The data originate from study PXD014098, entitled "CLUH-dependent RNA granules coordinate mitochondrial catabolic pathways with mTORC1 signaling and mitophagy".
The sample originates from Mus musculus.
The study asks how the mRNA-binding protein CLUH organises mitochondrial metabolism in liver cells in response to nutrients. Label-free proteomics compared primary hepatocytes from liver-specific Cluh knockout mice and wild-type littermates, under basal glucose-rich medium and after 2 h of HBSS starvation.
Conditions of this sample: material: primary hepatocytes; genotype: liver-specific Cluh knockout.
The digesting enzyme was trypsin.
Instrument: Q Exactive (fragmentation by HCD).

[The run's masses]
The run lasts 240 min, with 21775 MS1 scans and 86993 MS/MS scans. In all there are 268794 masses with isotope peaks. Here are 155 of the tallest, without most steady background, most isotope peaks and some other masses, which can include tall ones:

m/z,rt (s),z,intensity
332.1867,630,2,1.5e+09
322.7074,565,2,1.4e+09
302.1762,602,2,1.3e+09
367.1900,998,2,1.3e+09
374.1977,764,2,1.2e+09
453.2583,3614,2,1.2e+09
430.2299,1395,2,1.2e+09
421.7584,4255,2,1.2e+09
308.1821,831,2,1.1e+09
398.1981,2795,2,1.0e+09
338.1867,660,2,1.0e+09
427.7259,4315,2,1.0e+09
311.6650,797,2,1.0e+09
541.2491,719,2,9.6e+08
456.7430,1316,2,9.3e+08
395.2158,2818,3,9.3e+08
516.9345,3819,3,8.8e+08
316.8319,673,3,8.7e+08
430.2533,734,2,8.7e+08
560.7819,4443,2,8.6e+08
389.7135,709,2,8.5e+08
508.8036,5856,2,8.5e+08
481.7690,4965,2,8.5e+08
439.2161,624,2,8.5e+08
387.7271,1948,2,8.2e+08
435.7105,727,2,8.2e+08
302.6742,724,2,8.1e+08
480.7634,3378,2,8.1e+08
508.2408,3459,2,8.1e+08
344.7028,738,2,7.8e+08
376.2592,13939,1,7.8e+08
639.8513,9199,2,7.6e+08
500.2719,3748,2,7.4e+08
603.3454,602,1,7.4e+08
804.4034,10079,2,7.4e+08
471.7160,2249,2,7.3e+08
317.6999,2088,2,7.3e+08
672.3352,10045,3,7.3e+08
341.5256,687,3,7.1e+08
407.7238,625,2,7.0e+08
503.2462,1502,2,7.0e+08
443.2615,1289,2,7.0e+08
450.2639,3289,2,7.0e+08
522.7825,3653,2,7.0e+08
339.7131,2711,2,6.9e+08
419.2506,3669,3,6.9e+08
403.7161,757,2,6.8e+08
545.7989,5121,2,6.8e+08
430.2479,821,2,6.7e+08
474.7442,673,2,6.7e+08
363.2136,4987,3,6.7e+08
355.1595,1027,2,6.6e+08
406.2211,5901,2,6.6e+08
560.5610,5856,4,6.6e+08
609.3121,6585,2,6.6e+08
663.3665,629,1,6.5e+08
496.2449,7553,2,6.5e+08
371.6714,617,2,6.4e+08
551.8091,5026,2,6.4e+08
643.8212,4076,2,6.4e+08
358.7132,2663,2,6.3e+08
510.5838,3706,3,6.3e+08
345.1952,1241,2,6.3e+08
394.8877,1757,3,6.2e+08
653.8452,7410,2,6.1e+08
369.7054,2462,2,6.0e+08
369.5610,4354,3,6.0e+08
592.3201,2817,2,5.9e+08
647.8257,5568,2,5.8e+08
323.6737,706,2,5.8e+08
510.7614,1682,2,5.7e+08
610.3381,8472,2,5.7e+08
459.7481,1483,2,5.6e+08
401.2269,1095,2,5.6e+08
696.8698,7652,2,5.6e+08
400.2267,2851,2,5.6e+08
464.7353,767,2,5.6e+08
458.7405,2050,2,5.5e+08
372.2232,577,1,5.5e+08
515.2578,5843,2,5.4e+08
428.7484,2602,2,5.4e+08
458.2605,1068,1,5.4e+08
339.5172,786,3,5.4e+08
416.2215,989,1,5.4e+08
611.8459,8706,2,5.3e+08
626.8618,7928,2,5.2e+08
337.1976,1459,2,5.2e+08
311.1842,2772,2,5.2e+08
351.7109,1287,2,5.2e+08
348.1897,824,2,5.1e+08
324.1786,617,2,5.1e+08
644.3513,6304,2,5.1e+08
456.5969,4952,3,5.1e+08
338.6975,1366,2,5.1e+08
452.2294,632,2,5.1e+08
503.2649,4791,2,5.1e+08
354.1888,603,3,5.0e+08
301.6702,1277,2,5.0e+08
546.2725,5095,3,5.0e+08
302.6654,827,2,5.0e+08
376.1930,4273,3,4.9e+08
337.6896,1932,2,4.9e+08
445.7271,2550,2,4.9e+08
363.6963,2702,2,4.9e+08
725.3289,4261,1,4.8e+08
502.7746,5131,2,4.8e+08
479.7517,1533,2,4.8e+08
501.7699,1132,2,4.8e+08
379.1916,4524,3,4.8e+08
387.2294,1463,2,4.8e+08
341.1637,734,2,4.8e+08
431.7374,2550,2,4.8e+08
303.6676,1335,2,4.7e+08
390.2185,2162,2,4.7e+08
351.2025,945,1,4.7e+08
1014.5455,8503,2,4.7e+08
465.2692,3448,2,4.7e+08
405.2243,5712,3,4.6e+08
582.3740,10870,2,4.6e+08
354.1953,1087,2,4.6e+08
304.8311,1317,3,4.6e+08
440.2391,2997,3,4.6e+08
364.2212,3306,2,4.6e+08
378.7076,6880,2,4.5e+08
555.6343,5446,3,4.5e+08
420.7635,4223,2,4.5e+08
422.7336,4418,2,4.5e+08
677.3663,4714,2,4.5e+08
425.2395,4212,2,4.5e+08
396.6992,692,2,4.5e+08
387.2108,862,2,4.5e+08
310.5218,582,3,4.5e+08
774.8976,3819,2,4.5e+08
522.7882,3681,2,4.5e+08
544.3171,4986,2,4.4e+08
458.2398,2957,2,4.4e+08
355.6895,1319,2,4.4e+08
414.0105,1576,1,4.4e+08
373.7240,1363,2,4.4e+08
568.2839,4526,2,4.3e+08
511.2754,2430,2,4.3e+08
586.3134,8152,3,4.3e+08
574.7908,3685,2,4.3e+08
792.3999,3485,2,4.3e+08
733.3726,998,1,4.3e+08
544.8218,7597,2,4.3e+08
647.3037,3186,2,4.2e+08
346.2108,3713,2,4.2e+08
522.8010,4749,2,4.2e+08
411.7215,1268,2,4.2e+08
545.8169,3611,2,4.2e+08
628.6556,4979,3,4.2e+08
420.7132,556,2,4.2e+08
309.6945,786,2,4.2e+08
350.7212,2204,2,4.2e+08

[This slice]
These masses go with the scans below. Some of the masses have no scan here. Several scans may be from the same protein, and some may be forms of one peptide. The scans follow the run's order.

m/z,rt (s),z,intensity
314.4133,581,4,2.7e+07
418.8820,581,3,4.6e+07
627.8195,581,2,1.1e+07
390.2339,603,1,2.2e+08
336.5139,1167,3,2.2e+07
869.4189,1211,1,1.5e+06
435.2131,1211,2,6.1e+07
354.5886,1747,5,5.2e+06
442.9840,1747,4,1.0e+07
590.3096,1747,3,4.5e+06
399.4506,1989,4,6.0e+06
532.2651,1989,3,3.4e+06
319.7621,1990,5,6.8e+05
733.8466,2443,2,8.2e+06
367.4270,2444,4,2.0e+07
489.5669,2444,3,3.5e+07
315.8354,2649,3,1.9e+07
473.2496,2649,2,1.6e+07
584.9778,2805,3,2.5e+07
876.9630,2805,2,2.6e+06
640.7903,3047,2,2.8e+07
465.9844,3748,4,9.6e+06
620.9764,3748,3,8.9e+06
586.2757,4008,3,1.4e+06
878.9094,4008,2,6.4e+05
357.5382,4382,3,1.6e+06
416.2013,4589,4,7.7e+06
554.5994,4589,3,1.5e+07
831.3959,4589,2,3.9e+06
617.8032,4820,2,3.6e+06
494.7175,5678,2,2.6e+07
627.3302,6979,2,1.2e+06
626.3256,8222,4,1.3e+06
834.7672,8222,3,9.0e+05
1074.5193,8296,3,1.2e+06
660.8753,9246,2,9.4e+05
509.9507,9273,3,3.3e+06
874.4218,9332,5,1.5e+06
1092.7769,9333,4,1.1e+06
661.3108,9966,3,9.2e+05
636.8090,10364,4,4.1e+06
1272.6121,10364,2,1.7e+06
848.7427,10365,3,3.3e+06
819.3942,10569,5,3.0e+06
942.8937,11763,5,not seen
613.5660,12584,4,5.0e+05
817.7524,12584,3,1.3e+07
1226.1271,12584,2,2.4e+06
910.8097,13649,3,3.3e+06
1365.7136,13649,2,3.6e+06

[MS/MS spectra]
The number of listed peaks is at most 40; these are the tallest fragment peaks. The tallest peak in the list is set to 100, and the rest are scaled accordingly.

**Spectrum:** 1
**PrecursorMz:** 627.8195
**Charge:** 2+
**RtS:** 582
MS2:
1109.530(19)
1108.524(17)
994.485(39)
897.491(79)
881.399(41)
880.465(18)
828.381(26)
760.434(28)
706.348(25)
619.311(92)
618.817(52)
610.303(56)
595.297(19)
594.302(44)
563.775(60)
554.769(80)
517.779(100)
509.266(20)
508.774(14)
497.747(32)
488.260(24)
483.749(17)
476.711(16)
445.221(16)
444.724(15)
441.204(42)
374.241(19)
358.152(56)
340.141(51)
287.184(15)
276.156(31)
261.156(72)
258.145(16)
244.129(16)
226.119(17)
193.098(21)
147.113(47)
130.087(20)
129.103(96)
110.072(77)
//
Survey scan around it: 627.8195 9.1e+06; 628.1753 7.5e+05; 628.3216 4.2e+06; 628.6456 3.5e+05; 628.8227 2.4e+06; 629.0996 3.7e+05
Best hit: GYHHRTEINK - 85%; else GYHHRTELNK - 15%
Mass alone cannot separate the I and L versions.
Peaks accounted for, taking the likeliest candidate: 147.113 y1; 261.156 y2; 374.241 y3; 760.434 y6; 897.491 y7; 517.779 y8^2+; 358.152 b3; 881.399 b7; 441.204 b7^2+; 994.485 b8; 497.747 b8^2+; 1108.524 b9; 554.769 b9^2+; 129.103 y1-18; 130.087 y1-17; 244.129 y2-17; 880.465 y7-17; 508.774 y8-18^2+; 509.266 y8-17^2+; 340.141 b3-18; 193.098 a2; 618.817 precursor-18^2+; 619.311 precursor-17^2+; 110.072 imm(H); 1109.530 b9 M+1

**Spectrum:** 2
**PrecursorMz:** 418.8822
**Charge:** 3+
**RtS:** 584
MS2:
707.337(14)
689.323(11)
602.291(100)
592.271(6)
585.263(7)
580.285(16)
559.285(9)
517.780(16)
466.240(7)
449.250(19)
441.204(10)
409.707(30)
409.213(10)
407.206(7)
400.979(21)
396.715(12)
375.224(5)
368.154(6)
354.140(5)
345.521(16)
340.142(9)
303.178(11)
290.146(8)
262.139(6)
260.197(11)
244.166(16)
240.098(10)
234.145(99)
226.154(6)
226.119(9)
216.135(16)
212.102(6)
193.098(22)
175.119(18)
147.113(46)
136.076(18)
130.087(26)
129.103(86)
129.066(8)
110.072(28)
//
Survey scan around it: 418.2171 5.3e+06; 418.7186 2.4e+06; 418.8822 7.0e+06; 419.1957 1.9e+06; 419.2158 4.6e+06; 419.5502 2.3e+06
Same neutral mass as scan 1, at another charge and at about the same time. The peaks in common include that scan's b7^2+, y1 and y8^2+.
Best hit: GYHHRTEINK - 75%; else GYHHRTELNK - 10%
Mass alone cannot separate the I and L versions.
Peaks accounted for, taking the likeliest candidate: 147.113 y1; 449.250 y7^2+; 517.780 y8^2+; 345.521 y8^3+; 441.204 b7^2+; 129.103 y1-18; 130.087 y1-17; 340.142 b3-18; 193.098 a2; 110.072 imm(H); 136.076 imm(Y)

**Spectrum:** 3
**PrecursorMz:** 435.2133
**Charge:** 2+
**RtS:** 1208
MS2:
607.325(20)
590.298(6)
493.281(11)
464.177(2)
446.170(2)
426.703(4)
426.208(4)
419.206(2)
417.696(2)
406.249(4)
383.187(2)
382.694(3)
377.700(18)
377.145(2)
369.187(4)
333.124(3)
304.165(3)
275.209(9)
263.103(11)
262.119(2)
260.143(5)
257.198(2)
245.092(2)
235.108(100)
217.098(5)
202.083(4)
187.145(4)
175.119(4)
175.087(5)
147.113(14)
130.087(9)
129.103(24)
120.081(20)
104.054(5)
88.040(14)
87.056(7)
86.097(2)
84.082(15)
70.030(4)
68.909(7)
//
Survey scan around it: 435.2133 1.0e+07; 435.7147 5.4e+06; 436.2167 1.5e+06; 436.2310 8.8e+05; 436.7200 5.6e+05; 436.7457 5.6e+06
Best hit: DFNSMKK - 99%
Peaks accounted for: 147.113 y1; 275.209 y2; 406.249 y3; 493.281 y4; 607.325 y5; 304.165 y5^2+; 377.700 y6^2+; 263.103 b2; 377.145 b3; 464.177 b4; 129.103 y1-18; 130.087 y1-17; 257.198 y2-18; 590.298 y5-17; 369.187 y6-17^2+; 245.092 b2-18; 446.170 b4-18; 88.040 a1; 235.108 a2; 426.208 precursor-18^2+; 426.703 precursor-17^2+; 202.083 int(NS); 260.143 int(MK); 262.119 int(FN); 333.124 int(NSM); 84.082 imm(K-17); 87.056 imm(N); 104.054 imm(M); 120.081 imm(F)

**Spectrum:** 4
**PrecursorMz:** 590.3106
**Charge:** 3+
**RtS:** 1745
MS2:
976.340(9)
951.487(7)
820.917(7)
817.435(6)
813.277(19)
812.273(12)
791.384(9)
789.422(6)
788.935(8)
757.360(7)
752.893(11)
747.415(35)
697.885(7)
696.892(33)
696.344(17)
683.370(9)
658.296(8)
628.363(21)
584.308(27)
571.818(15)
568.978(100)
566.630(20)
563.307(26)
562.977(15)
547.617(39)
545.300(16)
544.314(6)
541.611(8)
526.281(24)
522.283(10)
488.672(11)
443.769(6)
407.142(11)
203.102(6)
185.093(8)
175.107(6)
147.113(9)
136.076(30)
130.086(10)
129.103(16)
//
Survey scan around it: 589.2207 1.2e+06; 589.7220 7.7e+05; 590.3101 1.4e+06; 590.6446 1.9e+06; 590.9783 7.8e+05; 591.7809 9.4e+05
Best hit: AGM[Oxidation]THIVREVDRPGSK - 99%
Peaks accounted for: 147.113 y1; 544.314 y5; 522.283 y9^2+; 571.818 y10^2+; 628.363 y11^2+; 696.892 y12^2+; 747.415 y13^2+; 566.630 y15^3+; 129.103 y1-18; 130.086 y1-17; 563.307 y10-17^2+; 568.978 precursor-64^3+; 584.308 precursor-18^3+

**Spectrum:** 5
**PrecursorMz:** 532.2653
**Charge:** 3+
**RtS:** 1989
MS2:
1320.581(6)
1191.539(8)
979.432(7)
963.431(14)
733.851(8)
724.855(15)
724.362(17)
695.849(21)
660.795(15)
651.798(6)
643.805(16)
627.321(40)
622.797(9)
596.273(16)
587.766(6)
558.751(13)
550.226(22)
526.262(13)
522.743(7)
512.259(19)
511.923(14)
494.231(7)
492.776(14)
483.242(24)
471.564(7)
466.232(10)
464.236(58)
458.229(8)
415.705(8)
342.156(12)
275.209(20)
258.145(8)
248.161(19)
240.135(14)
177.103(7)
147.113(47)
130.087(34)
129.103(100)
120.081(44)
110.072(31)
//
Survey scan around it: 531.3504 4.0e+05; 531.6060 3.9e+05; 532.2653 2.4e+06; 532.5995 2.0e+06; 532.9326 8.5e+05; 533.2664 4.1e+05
Best hit: FGHGRFQTMEEKK - 99%
Peaks accounted for: 147.113 y1; 275.209 y2; 627.321 y10^2+; 695.849 y11^2+; 464.236 y11^3+; 724.362 y12^2+; 483.242 y12^3+; 342.156 b3; 415.705 b7^2+; 466.232 b8^2+; 1191.539 b10; 596.273 b10^2+; 1320.581 b11; 660.795 b11^2+; 129.103 y1-18; 130.087 y1-17; 258.145 y4-18^2+; 522.743 b9-18^2+; 177.103 a2; 526.262 precursor-18^3+; 110.072 imm(H); 120.081 imm(F)

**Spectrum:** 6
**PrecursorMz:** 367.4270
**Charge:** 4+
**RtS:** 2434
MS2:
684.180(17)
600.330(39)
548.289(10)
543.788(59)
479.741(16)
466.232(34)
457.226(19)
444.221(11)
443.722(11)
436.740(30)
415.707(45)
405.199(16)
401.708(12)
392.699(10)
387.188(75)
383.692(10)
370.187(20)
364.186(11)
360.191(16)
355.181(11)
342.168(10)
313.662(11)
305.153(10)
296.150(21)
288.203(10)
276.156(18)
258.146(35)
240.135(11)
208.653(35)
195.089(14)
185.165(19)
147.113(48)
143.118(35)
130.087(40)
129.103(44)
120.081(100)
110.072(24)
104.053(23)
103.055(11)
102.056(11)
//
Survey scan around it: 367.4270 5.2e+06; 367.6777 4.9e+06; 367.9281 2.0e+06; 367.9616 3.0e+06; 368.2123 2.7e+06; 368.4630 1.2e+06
Relative to scan 5, this peptide measures about 128.10 Da lighter. Recurring here: that scan's b7^2+, b8^2+ and y1.
Best hit: FGHGRFQTMEEK - 90%
Peaks accounted for: 147.113 y1; 276.156 y2; 405.199 y3; 415.707 b7^2+; 466.232 b8^2+; 129.103 y1-18; 130.087 y1-17; 258.146 y2-18; 387.188 y3-18; 457.226 b8-18^2+; 195.089 int(GH); 102.056 imm(E); 104.053 imm(M); 110.072 imm(H); 120.081 imm(F)

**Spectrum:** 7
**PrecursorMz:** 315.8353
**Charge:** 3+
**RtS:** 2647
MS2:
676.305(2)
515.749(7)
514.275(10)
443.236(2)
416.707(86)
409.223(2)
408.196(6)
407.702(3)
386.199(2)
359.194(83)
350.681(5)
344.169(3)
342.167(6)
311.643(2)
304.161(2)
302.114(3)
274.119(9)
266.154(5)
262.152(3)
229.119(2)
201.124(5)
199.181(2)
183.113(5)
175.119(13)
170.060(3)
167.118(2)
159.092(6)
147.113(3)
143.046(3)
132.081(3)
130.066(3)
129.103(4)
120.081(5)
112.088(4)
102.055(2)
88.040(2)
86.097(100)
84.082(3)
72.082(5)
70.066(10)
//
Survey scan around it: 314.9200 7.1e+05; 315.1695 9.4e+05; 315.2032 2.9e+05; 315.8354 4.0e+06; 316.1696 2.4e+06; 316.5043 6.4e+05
Best hit: LDWARER - 99%
Peaks accounted for: 175.119 y1; 304.161 y2; 266.154 y4^2+; 359.194 y5^2+; 416.707 y6^2+; 229.119 b2; 443.236 y3-17; 514.275 y4-17; 350.681 y5-17^2+; 407.702 y6-18^2+; 408.196 y6-17^2+; 201.124 a2; 274.119 int(DW-28); 302.114 int(DW); 86.097 imm(L/I); 88.040 imm(D); 102.055 imm(E); 112.088 imm(R-17); 159.092 imm(W)

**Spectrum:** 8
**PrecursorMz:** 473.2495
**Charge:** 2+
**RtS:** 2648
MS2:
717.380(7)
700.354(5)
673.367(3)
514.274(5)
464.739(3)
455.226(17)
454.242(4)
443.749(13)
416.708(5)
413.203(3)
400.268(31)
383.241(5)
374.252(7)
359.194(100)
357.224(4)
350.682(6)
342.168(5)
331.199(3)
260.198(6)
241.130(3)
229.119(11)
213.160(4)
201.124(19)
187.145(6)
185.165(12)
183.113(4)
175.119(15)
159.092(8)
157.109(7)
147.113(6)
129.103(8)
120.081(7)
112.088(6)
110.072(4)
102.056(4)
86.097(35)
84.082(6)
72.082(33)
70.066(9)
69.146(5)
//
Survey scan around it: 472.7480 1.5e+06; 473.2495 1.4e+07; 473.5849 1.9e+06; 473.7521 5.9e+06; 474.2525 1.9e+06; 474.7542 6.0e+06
Same neutral mass as scan 7, in a different charge state and at about the same time. Recurring here: scan 7's b2, y1, y5^2+ and y6^2+.
Best hit: LDWARER - 70%; else something else - 30%
Peaks accounted for: 175.119 y1; 717.380 y5; 359.194 y5^2+; 416.708 y6^2+; 229.119 b2; 157.109 y1-18; 514.274 y4-17; 700.354 y5-17; 350.682 y5-17^2+; 201.124 a2; 464.739 precursor-17^2+; 86.097 imm(L/I); 102.056 imm(E); 112.088 imm(R-17); 159.092 imm(W)

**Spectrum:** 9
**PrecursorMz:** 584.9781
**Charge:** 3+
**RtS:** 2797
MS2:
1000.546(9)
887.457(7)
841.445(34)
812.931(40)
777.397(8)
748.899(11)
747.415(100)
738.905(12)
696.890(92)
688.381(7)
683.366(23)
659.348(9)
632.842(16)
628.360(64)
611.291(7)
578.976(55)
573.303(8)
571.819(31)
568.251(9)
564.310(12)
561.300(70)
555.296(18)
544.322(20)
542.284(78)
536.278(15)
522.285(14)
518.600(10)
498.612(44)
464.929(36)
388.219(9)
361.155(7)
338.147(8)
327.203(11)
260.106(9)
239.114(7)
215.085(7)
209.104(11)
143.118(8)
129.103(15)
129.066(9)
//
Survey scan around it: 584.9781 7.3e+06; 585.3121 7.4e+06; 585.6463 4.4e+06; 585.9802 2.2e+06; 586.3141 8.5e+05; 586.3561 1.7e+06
Compared with scan 4, the neutral mass is about 16.00 Da lighter. The peaks in common include scan 4's y5, y9^2+, y10^2+, y11^2+, y12^2+ and y13^2+. Moved by the same mass, divided by the ion's charge: that scan's y15^3+ to 561.300.
Best hit: AGMTHIVREVDRPGSK - 99%
Peaks accounted for: 388.219 y4; 544.322 y5; 659.348 y6; 887.457 y8; 522.285 y9^2+; 571.819 y10^2+; 628.360 y11^2+; 696.890 y12^2+; 747.415 y13^2+; 498.612 y13^3+; 812.931 y14^2+; 841.445 y15^2+; 561.300 y15^3+; 129.066 b2; 260.106 b3; 361.155 b4; 129.103 y1-18; 688.381 y12-17^2+; 738.905 y13-17^2+; 578.976 precursor-18^3+; 239.114 int(TH)

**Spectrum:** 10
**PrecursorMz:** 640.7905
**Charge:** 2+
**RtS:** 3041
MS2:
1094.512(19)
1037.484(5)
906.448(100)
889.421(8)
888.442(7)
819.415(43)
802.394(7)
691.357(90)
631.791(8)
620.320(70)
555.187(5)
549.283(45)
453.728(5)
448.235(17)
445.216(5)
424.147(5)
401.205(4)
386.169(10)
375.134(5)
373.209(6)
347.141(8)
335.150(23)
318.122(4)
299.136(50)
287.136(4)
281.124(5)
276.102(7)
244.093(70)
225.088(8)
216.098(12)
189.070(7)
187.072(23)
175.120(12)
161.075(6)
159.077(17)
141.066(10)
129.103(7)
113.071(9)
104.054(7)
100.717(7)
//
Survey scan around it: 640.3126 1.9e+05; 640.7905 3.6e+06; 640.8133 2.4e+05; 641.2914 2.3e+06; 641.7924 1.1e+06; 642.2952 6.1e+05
Best hit: GEGMSQAATIC[Carbamidomethyl]R - 99%
Peaks accounted for: 175.120 y1; 335.150 y2; 448.235 y3; 549.283 y4; 620.320 y5; 691.357 y6; 819.415 y7; 906.448 y8; 453.728 y8^2+; 1037.484 y9; 1094.512 y10; 187.072 b2; 244.093 b3; 375.134 b4; 318.122 y2-17; 802.394 y7-17; 401.205 y7-18^2+; 888.442 y8-18; 889.421 y8-17; 445.216 y8-17^2+; 159.077 a2; 216.098 a3; 347.141 a4; 631.791 precursor-18^2+; 161.075 int(GM-28); 189.070 int(GM); 276.102 int(GMS); 287.136 int(SQA); 104.054 imm(M)

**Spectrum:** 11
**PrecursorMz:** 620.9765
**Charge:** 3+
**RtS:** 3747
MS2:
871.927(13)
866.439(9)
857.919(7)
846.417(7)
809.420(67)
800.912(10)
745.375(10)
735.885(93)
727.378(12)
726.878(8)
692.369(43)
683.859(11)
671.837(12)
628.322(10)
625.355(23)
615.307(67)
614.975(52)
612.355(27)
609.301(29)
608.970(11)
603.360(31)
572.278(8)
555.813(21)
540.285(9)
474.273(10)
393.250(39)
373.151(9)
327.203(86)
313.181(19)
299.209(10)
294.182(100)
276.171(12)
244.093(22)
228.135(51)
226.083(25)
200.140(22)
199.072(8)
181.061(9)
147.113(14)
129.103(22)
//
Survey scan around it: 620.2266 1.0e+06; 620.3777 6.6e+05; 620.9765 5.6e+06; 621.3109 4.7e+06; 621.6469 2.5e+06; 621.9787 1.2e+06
Best hit: ENFSC[Carbamidomethyl]LTRLDHNRAK - 99%
Peaks accounted for: 147.113 y1; 625.355 y5; 313.181 y5^2+; 555.813 y9^2+; 612.355 y10^2+; 692.369 y11^2+; 735.885 y12^2+; 809.420 y13^2+; 866.439 y14^2+; 244.093 b2; 129.103 y1-18; 200.140 y2-18; 683.859 y11-17^2+; 726.878 y12-18^2+; 727.378 y12-17^2+; 800.912 y13-17^2+; 226.083 b2-18; 373.151 b3-18; 614.975 precursor-18^3+; 615.307 precursor-17^3+

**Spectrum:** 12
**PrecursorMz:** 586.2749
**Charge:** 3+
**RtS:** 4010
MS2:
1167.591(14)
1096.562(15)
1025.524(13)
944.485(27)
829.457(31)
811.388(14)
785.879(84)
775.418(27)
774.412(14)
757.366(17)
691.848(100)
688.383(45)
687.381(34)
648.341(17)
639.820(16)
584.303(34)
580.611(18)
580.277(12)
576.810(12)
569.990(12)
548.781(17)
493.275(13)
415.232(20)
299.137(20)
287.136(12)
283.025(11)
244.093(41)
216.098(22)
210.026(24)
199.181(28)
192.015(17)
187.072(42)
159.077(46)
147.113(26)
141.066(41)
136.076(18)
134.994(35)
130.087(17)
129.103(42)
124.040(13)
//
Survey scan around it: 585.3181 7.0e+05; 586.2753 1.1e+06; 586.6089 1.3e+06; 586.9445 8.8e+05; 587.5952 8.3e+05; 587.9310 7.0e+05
Relative to scan 10, the neutral mass is about 476.24 Da heavier. The peaks in common include scan 10's b2 and b3. Shifted by that mass, divided by the ion's charge: that scan's y2 to 811.388 (y6 here), y4 to 1025.524 (y8 here), y5 to 1096.562 (y9 here), y6 to 1167.591 (y10 here), y8^2+ to 691.848 (y12^2+ here).
Best hit: GEGMSQAATIC[Carbamidomethyl]RSNFK - 99%
Peaks accounted for: 147.113 y1; 811.388 y6; 1025.524 y8; 1096.562 y9; 548.781 y9^2+; 1167.591 y10; 584.303 y10^2+; 691.848 y12^2+; 757.366 y13^2+; 785.879 y14^2+; 187.072 b2; 244.093 b3; 129.103 y1-18; 130.087 y1-17; 639.820 y11-17^2+; 159.077 a2; 216.098 a3; 580.277 precursor-18^3+; 287.136 int(SQA); 580.611 precursor-18^3+ M+1

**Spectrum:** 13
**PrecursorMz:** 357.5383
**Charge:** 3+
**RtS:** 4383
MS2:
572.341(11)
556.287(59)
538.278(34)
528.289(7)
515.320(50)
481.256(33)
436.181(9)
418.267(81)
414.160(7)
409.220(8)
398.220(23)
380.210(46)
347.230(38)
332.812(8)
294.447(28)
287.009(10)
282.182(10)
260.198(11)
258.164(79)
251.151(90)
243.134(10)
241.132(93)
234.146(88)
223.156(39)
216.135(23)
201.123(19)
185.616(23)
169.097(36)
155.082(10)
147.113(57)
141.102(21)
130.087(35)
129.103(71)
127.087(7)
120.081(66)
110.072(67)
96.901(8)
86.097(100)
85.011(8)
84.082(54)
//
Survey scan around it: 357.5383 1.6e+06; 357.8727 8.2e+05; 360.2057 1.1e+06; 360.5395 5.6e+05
Best hit: HLFTGPALSK - 99%
Peaks accounted for: 147.113 y1; 234.146 y2; 347.230 y3; 418.267 y4; 515.320 y5; 258.164 y5^2+; 572.341 y6; 251.151 b2; 398.220 b3; 556.287 b5; 129.103 y1-18; 130.087 y1-17; 216.135 y2-18; 201.123 y4-17^2+; 380.210 b3-18; 481.256 b4-18; 241.132 b4-18^2+; 538.278 b5-18; 223.156 a2; 127.087 int(GP-28); 141.102 int(PA-28); 155.082 int(GP); 169.097 int(PA); 282.182 int(PAL); 84.082 imm(K-17); 86.097 imm(L/I); 110.072 imm(H); 120.081 imm(F)

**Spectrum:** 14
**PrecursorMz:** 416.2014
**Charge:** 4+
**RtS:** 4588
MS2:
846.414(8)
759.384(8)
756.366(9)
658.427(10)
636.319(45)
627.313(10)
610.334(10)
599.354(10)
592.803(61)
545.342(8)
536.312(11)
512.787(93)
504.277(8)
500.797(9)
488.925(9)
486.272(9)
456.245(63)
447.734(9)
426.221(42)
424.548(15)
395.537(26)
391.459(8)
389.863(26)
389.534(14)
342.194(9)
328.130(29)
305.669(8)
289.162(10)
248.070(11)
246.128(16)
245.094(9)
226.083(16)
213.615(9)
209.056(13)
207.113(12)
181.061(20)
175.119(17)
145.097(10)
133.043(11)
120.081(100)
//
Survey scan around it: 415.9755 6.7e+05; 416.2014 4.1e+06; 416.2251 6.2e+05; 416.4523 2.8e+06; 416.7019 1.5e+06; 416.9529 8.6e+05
Compared with scan 11, the neutral mass is about 199.13 Da lighter. Moved by the same mass, divided by the ion's charge: that scan's y5 to 426.221 (y3 here), y5^2+ to 213.615 (y3^2+ here), y9^2+ to 456.245 (y7^2+ here), y10^2+ to 512.787 (y8^2+ here), y11^2+ to 592.803 (y9^2+ here).
Best hit: ENFSC[Carbamidomethyl]LTRLDHNR - 99%
Peaks accounted for: 175.119 y1; 289.162 y2; 426.221 y3; 213.615 y3^2+; 456.245 y7^2+; 512.787 y8^2+; 342.194 y8^3+; 592.803 y9^2+; 395.537 y9^3+; 636.319 y10^2+; 424.548 y10^3+; 447.734 y7-17^2+; 504.277 y8-17^2+; 627.313 y10-18^2+; 226.083 b2-18; 248.070 int(SC[Carbamidomethyl]); 486.272 int(TRLD); 120.081 imm(F); 133.043 imm(C(cam))

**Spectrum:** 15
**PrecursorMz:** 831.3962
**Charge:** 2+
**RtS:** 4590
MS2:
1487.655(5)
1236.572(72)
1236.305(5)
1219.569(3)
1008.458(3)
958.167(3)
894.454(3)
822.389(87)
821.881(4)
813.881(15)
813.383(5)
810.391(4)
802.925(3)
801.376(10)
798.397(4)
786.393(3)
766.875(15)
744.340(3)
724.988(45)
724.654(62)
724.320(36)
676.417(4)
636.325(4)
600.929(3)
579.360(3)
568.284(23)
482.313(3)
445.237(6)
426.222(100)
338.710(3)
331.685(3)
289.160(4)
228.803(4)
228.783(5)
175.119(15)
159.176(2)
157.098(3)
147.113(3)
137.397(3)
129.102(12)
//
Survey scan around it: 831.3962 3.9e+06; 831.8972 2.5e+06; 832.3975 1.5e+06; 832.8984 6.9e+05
Same neutral mass as scan 14, at another charge and at about the same time. Recurring here: scan 14's y1, y2 and y3.
Best hit: ENFSC[Carbamidomethyl]LTRLDHNR - 99%
Peaks accounted for: 175.119 y1; 289.160 y2; 426.222 y3; 766.875 y12^2+; 1008.458 b8; 1236.572 b10; 744.340 b12^2+; 894.454 y7-17; 822.389 precursor-18^2+

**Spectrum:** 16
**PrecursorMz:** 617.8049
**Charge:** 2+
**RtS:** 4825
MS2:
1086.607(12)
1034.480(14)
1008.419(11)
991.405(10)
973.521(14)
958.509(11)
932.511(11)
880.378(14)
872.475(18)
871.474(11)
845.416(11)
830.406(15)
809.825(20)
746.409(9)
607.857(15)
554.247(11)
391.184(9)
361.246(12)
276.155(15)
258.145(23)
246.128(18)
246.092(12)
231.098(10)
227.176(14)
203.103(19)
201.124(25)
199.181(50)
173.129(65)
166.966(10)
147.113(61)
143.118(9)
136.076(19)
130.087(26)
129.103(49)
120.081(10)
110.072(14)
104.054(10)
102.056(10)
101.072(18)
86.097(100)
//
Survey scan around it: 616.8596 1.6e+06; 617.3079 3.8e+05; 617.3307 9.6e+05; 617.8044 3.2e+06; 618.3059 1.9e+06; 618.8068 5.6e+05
Best hit: LIQYYYDEK - 99%
Peaks accounted for: 147.113 y1; 276.155 y2; 391.184 y3; 554.247 y4; 880.378 y6; 227.176 b2; 129.103 y1-18; 130.087 y1-17; 258.145 y2-18; 991.405 y7-17; 199.181 a2; 86.097 imm(L/I); 101.072 imm(Q); 102.056 imm(E); 136.076 imm(Y)

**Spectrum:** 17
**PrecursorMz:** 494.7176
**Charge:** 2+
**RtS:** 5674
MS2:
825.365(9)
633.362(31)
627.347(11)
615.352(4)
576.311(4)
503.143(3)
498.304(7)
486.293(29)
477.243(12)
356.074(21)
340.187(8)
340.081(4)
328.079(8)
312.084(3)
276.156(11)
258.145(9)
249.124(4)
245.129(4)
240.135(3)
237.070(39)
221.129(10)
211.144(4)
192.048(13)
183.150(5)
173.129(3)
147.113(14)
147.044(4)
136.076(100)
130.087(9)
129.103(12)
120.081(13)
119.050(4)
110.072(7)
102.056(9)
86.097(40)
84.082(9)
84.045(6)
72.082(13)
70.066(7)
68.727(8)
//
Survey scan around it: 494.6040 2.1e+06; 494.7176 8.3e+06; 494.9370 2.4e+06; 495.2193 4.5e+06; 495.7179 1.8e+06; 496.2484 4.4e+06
Best hit: unidentified

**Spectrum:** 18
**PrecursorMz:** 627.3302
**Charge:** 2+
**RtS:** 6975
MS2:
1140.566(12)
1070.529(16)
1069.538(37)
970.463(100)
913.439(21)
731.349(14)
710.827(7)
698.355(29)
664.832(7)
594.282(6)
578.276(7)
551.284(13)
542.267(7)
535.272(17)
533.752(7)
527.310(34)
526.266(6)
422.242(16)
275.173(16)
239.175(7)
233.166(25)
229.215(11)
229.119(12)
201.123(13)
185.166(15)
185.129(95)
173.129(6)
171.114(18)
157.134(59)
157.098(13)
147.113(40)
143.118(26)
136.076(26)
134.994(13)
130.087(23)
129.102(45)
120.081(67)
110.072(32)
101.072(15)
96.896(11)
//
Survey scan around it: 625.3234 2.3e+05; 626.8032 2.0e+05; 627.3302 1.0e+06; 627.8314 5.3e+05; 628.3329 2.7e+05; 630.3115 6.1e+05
Best hit: LAVGSQFEFGAK - 99%
Peaks accounted for: 147.113 y1; 275.173 y3; 422.242 y4; 551.284 y5; 698.355 y6; 913.439 y8; 970.463 y9; 1069.538 y10; 535.272 y10^2+; 1140.566 y11; 185.129 b2; 129.102 y1-18; 130.087 y1-17; 201.123 y2-17; 526.266 y10-18^2+; 157.134 a2; 143.118 int(AV-28); 157.098 int(VG); 171.114 int(AV); 101.072 imm(Q); 120.081 imm(F)

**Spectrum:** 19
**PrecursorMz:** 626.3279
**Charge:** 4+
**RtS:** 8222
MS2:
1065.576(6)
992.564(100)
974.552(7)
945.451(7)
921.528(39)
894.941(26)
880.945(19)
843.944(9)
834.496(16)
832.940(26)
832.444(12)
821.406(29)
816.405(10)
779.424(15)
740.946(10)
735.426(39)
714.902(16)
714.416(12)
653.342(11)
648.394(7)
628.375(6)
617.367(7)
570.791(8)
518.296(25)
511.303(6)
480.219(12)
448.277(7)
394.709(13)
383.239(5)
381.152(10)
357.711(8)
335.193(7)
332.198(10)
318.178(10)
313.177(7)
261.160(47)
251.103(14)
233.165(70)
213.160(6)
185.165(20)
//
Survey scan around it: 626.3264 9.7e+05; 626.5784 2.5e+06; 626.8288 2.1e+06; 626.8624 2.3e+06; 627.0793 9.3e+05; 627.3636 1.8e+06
Best hit: YGRLYYEESLRPNFPVSIGNK - 99%
Peaks accounted for: 318.178 y3; 518.296 y5; 617.367 y6; 714.416 y7; 357.711 y7^2+; 714.902 y13^2+; 779.424 y14^2+; 843.944 y15^2+; 653.342 b5; 816.405 b6; 945.451 b7; 821.406 b13^2+; 894.941 b14^2+
Apparently also in the isolation window: FLASVSTVLTSK [z=2] - 261.160 b2; 332.198 b3; 335.193 y3; 448.277 y4; 648.394 y6; 735.426 y7; 834.496 y8; 921.528 y9; 992.564 y10

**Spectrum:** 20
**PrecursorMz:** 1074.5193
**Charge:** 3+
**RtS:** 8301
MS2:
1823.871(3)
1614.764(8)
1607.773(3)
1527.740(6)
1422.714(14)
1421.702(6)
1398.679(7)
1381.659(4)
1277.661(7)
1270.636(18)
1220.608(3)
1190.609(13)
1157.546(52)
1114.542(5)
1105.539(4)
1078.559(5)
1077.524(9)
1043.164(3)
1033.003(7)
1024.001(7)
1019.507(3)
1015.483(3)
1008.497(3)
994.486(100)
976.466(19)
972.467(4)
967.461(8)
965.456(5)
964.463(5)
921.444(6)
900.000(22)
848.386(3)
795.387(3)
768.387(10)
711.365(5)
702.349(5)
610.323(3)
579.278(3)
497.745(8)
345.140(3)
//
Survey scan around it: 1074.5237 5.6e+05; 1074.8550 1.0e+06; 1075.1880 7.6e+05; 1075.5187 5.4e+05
Best hit: GPPPRENSEILSGSWSEQLYPEGTQATYK - 99%
Peaks accounted for: 610.323 y5; 711.365 y6; 768.387 y7; 994.486 y9; 497.745 y9^2+; 1157.546 y10; 579.278 y10^2+; 1270.636 y11; 1398.679 y12; 1527.740 y13; 1614.764 y14; 964.463 b9; 1077.524 b10; 1190.609 b11; 1277.661 b12; 1421.702 b14; 1607.773 b15; 1823.871 b17; 976.466 b18^2+; 1033.003 b19^2+; 1114.542 b20^2+; 1381.659 y12-17; 702.349 b14-18^2+; 795.387 b15-18^2+; 967.461 b18-18^2+; 1024.001 b19-18^2+; 1105.539 b20-18^2+; 345.140 int(SEQ)

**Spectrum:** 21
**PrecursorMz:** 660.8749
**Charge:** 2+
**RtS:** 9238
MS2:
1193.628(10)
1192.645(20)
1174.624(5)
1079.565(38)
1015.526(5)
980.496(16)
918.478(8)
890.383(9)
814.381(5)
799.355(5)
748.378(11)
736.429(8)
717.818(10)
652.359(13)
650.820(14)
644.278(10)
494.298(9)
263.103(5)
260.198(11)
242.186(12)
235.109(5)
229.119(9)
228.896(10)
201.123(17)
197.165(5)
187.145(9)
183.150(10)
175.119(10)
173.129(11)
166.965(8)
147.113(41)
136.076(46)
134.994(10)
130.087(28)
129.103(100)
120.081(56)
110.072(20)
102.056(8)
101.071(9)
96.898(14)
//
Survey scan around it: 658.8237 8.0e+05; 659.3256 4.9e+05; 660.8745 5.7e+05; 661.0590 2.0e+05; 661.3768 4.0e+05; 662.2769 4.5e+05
Best hit: KLVEDLESFLK - 99%
Peaks accounted for: 147.113 y1; 260.198 y2; 494.298 y4; 736.429 y6; 980.496 y8; 1079.565 y9; 1192.645 y10; 242.186 b2; 129.103 y1-18; 130.087 y1-17; 652.359 precursor-17^2+; 102.056 imm(E); 120.081 imm(F)

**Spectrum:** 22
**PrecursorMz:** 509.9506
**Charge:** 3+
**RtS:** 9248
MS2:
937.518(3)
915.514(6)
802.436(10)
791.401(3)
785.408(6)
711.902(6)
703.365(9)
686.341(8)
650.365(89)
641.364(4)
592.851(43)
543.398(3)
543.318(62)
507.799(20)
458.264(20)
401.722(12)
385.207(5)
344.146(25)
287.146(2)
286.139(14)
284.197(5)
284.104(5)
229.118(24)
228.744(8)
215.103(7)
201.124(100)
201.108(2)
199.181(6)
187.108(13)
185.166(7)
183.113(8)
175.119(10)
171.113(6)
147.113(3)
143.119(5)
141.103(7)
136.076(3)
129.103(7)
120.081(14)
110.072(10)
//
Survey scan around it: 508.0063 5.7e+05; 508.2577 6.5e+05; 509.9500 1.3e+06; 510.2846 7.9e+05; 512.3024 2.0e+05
Best hit: DLDVAVLVGSMPRR - 99%
Peaks accounted for: 175.119 y1; 703.365 y6; 802.436 y7; 401.722 y7^2+; 915.514 y8; 458.264 y8^2+; 507.799 y9^2+; 543.318 y10^2+; 592.851 y11^2+; 650.365 y12^2+; 229.118 b2; 344.146 b3; 686.341 y6-17; 785.408 y7-17; 641.364 y12-18^2+; 201.124 a2; 143.119 int(VA-28); 171.113 int(VA); 187.108 int(DV-28); 215.103 int(DV); 284.197 int(AVL); 286.139 int(DVA); 385.207 int(DVAV)

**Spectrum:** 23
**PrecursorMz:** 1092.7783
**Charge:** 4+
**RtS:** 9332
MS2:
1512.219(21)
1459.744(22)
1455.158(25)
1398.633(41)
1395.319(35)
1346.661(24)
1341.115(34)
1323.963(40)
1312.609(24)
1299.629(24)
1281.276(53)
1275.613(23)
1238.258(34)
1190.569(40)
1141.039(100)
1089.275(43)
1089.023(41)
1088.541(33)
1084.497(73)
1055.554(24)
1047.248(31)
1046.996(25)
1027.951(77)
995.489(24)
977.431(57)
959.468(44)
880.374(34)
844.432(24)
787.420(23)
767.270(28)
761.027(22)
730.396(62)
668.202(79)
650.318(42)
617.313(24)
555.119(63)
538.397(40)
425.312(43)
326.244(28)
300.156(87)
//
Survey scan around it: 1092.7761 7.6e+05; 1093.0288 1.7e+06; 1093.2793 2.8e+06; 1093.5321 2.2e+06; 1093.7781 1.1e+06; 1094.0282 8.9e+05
Best hit: AIDVEQGQTRTFLLDGDEVIITGHC[Carbamidomethyl]QGDGYRVGFGQC[Carbamidomethyl]AGK - 90%
Peaks accounted for: 1299.629 y12; 650.318 y12^2+; 880.374 y16^2+; 977.431 y18^2+; 1027.951 y19^2+; 1084.497 y20^2+; 1141.039 y21^2+; 761.027 y21^3+; 1190.569 y22^2+; 1312.609 y24^2+; 1341.115 y25^2+; 1398.633 y26^2+; 1455.158 y27^2+; 1238.258 y34^3+; 1323.963 y36^3+; 1395.319 y38^3+; 300.156 b3; 1346.661 b12; 1459.744 b13; 844.432 b15^2+; 326.244 int(VII)

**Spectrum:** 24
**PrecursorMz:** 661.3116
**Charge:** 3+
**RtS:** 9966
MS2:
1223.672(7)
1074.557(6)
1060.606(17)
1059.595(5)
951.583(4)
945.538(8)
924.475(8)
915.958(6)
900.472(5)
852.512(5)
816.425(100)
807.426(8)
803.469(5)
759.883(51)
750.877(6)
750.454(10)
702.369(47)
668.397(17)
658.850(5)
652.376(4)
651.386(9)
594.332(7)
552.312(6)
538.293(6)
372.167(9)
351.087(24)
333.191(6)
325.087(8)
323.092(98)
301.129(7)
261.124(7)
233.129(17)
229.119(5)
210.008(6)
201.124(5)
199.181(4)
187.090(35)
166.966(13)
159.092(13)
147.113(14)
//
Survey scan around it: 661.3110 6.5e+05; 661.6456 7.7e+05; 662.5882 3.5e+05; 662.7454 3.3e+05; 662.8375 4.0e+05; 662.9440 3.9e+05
Best hit: not identified

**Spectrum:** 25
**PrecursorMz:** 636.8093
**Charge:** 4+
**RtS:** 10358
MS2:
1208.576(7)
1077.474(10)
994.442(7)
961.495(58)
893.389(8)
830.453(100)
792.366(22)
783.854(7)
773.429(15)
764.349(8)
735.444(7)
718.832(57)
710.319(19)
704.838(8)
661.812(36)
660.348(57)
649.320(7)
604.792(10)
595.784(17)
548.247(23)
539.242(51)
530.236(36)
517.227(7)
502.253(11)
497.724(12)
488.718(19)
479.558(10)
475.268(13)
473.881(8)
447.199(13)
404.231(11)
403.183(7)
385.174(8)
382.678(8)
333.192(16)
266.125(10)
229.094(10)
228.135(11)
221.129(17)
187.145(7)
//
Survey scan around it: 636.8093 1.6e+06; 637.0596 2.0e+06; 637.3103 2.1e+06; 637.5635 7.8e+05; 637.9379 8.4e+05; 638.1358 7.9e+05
Best hit: HQHVFDETTLNNFMGLGQAAWK - 99%
Peaks accounted for: 333.192 y2; 404.231 y3; 475.268 y4; 660.348 y6; 773.429 y7; 830.453 y8; 961.495 y9; 266.125 b2; 403.183 b3; 502.253 b4; 649.320 b5; 764.349 b6; 382.678 b6^2+; 893.389 b7; 447.199 b7^2+; 994.442 b8; 497.724 b8^2+; 548.247 b9^2+; 1208.576 b10; 604.792 b10^2+; 661.812 b11^2+; 718.832 b12^2+; 479.558 b12^3+; 792.366 b13^2+; 385.174 b3-18; 488.718 b8-18^2+; 1077.474 b9-18; 539.242 b9-18^2+; 595.784 b10-18^2+; 710.319 b12-17^2+; 783.854 b13-17^2+; 228.135 int(LN); 229.094 int(NN)

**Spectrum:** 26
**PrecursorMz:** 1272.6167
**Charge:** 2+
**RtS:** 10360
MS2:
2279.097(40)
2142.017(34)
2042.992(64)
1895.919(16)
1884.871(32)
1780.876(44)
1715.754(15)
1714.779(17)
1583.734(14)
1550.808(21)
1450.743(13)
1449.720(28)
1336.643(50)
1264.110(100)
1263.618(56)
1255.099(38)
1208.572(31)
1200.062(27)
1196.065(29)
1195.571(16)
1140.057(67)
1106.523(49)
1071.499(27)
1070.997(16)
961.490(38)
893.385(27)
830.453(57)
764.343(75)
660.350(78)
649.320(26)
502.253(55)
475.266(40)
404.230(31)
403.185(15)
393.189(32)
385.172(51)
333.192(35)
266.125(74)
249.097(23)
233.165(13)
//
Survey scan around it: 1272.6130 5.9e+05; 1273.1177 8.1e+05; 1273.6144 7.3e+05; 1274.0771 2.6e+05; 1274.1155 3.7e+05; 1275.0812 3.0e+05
The same neutral mass as scan 25, in a different charge state and at about the same time. Recurring here: scan 25's b7, b10, y2, y3, y4, y6, y8 and y9.
Best hit: HQHVFDETTLNNFMGLGQAAWK - 90%
Peaks accounted for: 333.192 y2; 404.230 y3; 475.266 y4; 660.350 y6; 830.453 y8; 961.490 y9; 1336.643 y12; 1449.720 y13; 1550.808 y14; 1780.876 y16; 1895.919 y17; 2042.992 y18; 2142.017 y19; 1071.499 y19^2+; 2279.097 y20; 1140.057 y20^2+; 266.125 b2; 403.185 b3; 502.253 b4; 649.320 b5; 764.343 b6; 893.385 b7; 1208.572 b10; 1583.734 b13; 1714.779 b14; 1884.871 b16; 1070.997 b19^2+; 1106.523 b20^2+; 1195.571 y21-17^2+; 249.097 b2-17; 385.172 b3-18; 1263.618 precursor-18^2+; 1264.110 precursor-17^2+; 1196.065 y21-17^2+ M+1

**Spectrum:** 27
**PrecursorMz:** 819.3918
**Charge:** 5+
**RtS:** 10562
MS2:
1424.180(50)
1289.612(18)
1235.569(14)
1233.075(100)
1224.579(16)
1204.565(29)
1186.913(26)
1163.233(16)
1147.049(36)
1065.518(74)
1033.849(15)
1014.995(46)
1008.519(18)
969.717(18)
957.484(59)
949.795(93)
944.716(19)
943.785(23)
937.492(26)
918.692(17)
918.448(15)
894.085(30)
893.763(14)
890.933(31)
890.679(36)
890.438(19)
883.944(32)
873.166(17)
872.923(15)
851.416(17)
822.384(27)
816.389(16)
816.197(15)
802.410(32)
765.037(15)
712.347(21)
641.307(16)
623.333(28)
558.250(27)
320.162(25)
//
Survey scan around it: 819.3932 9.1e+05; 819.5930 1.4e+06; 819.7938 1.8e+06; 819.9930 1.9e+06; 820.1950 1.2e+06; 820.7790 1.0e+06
Best hit: AFTSQASATMHLPATIGDYTDFYSSRQHATNVGIMFR - 90%
Peaks accounted for: 623.333 y5; 937.492 y8; 802.410 y14^2+; 883.944 y15^2+; 957.484 y16^2+; 1014.995 y17^2+; 1065.518 y18^2+; 1147.049 y19^2+; 765.037 y19^3+; 1204.565 y20^2+; 1233.075 y21^2+; 822.384 y21^3+; 1289.612 y22^2+; 893.763 y23^3+; 1424.180 y25^2+; 949.795 y25^3+; 1163.233 y31^3+; 1186.913 y32^3+; 320.162 b3; 1224.579 y21-17^2+; 558.250 b11-18^2+

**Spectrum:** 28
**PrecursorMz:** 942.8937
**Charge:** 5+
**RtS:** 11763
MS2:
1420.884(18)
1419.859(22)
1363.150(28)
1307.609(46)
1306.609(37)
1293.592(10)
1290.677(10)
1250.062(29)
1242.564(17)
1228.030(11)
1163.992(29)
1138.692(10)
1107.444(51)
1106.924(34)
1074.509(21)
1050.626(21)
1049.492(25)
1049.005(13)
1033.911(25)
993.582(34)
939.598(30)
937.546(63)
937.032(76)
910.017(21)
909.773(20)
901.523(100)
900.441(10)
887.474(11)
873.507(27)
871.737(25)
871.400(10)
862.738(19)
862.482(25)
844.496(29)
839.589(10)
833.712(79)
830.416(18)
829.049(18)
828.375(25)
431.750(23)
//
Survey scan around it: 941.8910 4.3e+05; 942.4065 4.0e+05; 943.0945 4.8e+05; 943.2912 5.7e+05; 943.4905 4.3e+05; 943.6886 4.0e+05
Best hit: none found

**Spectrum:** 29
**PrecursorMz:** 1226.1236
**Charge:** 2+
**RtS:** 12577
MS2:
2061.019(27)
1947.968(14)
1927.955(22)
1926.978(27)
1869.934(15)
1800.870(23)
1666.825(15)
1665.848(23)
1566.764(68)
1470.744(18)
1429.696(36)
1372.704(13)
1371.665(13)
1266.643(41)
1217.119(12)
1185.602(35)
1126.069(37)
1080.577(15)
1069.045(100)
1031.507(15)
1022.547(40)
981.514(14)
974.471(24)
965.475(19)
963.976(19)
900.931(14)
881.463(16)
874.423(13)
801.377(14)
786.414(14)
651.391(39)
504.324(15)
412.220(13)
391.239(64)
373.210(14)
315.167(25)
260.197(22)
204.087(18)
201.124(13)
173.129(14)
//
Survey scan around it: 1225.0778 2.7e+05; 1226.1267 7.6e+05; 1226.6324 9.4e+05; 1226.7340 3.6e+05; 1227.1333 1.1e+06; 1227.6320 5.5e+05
Best hit: SINPLGGFVHYGEVTNDFIMLK - 99%
Peaks accounted for: 260.197 y2; 391.239 y3; 504.324 y4; 651.391 y5; 981.514 y8; 1080.577 y9; 1266.643 y11; 1429.696 y12; 1566.764 y13; 1665.848 y14; 1869.934 y16; 963.976 y17^2+; 1069.045 y19^2+; 1126.069 y20^2+; 201.124 b2; 315.167 b3; 412.220 b4; 786.414 b8; 1022.547 b10; 1185.602 b11; 1371.665 b13; 1470.744 b14; 1800.870 b17; 900.931 b17^2+; 974.471 b18^2+; 2061.019 b19; 173.129 a2; 1217.119 precursor-18^2+

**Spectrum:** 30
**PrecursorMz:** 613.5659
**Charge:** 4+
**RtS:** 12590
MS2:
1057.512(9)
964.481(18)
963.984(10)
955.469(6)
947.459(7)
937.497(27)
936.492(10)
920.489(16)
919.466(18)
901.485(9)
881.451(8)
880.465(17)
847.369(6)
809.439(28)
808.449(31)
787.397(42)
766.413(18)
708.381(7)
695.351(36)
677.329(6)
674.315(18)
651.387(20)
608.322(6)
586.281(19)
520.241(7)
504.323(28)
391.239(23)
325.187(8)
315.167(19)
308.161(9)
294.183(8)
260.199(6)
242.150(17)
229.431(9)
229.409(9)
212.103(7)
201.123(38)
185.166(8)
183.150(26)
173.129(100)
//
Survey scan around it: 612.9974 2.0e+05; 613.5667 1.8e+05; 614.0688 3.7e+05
Same neutral mass as scan 29, in a different charge state and at about the same time. Recurring here: that scan's b2, b3, y2, y3, y4, y5 and y17^2+.
Best hit: SINPLGGFVHYGEVTNDFIMLK - 90%
Peaks accounted for: 260.199 y2; 391.239 y3; 504.323 y4; 651.387 y5; 766.413 y6; 880.465 y7; 963.984 y17^2+; 201.123 b2; 315.167 b3; 964.481 y8-17; 955.469 y17-17^2+; 677.329 b13-18^2+; 173.129 a2; 212.103 int(NP); 325.187 int(INP)
Apparently also in the isolation window: DKFEPGILQLSQWFK [z=3] - 294.183 y2; 520.241 b4; 608.322 y4; 674.315 b6; 695.351 y5; 787.397 b7; 936.492 y7

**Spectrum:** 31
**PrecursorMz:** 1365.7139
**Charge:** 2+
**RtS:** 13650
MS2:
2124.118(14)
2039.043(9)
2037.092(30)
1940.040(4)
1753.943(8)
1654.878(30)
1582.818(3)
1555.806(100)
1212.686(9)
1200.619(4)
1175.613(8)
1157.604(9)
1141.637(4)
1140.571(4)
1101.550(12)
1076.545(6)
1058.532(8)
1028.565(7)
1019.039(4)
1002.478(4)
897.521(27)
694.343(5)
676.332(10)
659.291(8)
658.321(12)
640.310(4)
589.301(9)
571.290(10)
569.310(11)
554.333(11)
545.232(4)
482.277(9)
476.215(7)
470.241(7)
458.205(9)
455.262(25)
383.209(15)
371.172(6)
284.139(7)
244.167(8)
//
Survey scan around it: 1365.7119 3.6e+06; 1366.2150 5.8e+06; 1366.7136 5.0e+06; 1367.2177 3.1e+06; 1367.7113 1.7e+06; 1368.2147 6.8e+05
Best hit: SFGTTISPWVVPMDALMPFVVPNPK - 99%
Peaks accounted for: 244.167 y2; 455.262 y4; 554.333 y5; 897.521 y8; 1028.565 y9; 1212.686 y11; 1555.806 y14; 1654.878 y15; 1753.943 y16; 1940.040 y17; 2037.092 y18; 1019.039 y18^2+; 2124.118 y19; 694.343 b7; 1076.545 b10; 1175.613 b11; 476.215 b5-18; 589.301 b6-18; 676.332 b7-18; 1058.532 b10-18; 1157.604 b11-18; 284.139 int(PW); 371.172 int(SPW); 383.209 int(PWV); 470.241 int(SPWV); 482.277 int(PWVV); 659.291 int(PMDALM)

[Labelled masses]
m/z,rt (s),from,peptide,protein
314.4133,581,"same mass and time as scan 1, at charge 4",GYHHRTEINK,Rpl3 (or a close relative)
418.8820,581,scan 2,GYHHRTEINK (I or L uncertain),Rpl3 (or a close relative)
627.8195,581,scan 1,GYHHRTEINK,Rpl3 (or a close relative)
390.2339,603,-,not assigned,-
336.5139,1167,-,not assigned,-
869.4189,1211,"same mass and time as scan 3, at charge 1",DFNSMKK,Rpl3
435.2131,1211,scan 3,DFNSMKK,Rpl3
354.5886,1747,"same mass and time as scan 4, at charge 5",AGM[Oxidation]THIVREVDRPGSK,Rpl3
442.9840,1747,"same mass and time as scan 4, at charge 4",AGM[Oxidation]THIVREVDRPGSK,Rpl3
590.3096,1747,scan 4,AGM[Oxidation]THIVREVDRPGSK,Rpl3
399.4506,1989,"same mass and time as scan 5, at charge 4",FGHGRFQTMEEKK,Rpl3
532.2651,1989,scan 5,FGHGRFQTMEEKK,Rpl3
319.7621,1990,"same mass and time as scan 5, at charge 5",FGHGRFQTMEEKK,Rpl3
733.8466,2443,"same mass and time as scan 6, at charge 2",FGHGRFQTMEEK,Rpl3
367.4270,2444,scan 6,FGHGRFQTMEEK,Rpl3
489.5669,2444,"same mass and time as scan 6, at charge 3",FGHGRFQTMEEK,Rpl3
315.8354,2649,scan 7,LDWARER,Rpl3
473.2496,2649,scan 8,LDWARER (uncertain),"Rpl3, if the peptide is right"
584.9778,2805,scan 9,AGMTHIVREVDRPGSK,Rpl3
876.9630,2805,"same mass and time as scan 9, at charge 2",AGMTHIVREVDRPGSK,Rpl3
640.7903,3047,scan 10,GEGMSQAATIC[Carbamidomethyl]R,Fah
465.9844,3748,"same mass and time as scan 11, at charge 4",ENFSC[Carbamidomethyl]LTRLDHNRAK,Mdh1
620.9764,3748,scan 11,ENFSC[Carbamidomethyl]LTRLDHNRAK,Mdh1
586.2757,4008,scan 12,GEGMSQAATIC[Carbamidomethyl]RSNFK,Fah
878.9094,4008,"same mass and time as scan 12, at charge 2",GEGMSQAATIC[Carbamidomethyl]RSNFK,Fah
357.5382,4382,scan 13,HLFTGPALSK,Fah
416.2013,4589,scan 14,ENFSC[Carbamidomethyl]LTRLDHNR,Mdh1
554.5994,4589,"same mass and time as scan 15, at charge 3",ENFSC[Carbamidomethyl]LTRLDHNR,Mdh1
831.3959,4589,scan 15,ENFSC[Carbamidomethyl]LTRLDHNR,Mdh1
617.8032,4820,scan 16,LIQYYYDEK,Apof
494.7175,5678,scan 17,not assigned,-
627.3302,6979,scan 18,LAVGSQFEFGAK,Cfh
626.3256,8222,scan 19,YGRLYYEESLRPNFPVSIGNK,Cfh
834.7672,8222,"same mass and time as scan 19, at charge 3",YGRLYYEESLRPNFPVSIGNK,Cfh
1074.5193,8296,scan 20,GPPPRENSEILSGSWSEQLYPEGTQATYK,Cfh
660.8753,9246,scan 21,KLVEDLESFLK,Atp1b3
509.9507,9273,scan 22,DLDVAVLVGSMPRR,Mdh1
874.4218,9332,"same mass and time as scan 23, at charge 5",AIDVEQGQTRTFLLDGDEVIITGHC[Carbamidomethyl]QGDGYRVGFGQC[Carbamidomethyl]AGK,Fah
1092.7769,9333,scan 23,AIDVEQGQTRTFLLDGDEVIITGHC[Carbamidomethyl]QGDGYRVGFGQC[Carbamidomethyl]AGK,Fah
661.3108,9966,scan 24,not assigned,-
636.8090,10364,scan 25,HQHVFDETTLNNFMGLGQAAWK,Fah
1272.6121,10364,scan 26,HQHVFDETTLNNFMGLGQAAWK,Fah
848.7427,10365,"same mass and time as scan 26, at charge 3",HQHVFDETTLNNFMGLGQAAWK,Fah
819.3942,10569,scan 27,AFTSQASATMHLPATIGDYTDFYSSRQHATNVGIMFR,Fah
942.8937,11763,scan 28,not assigned,-
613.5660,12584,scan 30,SINPLGGFVHYGEVTNDFIMLK,Rpl3
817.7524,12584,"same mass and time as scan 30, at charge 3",SINPLGGFVHYGEVTNDFIMLK,Rpl3
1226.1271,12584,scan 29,SINPLGGFVHYGEVTNDFIMLK,Rpl3
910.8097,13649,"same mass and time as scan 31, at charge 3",SFGTTISPWVVPMDALMPFVVPNPK,Fah
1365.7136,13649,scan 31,SFGTTISPWVVPMDALMPFVVPNPK,Fah

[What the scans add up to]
- Scans 1, 2, 3, 4, 5, 6, 7, 9, 29 and 30: 7 peptides of Large ribosomal subunit protein uL3 (Rpl3, P27659). These scans cover residues 51-66, 149-155, 194-200, 273-282, 313-334 and 374-386 of its 403 residues. 1 of the peptides could also come from a close relative. Scan 8 may belong here too.
- Scans 10, 12, 13, 23, 25, 26, 27 and 31: 7 peptides of Fumarylacetoacetase (Fah, P35505). These scans cover residues 48-79, 106-142, 254-278, 305-320 and 372-411 of its 419 residues.
- Scans 11, 14, 15 and 22: 3 peptides of Malate dehydrogenase, cytoplasmic (Mdh1, P14152). These scans cover residues 80-93 and 150-164 of its 334 residues.
- Scans 18, 19 and 20: 3 peptides of Complement factor H (Cfh, P06909). These scans cover residues 23-51, 98-109 and 332-352 of its 1234 residues.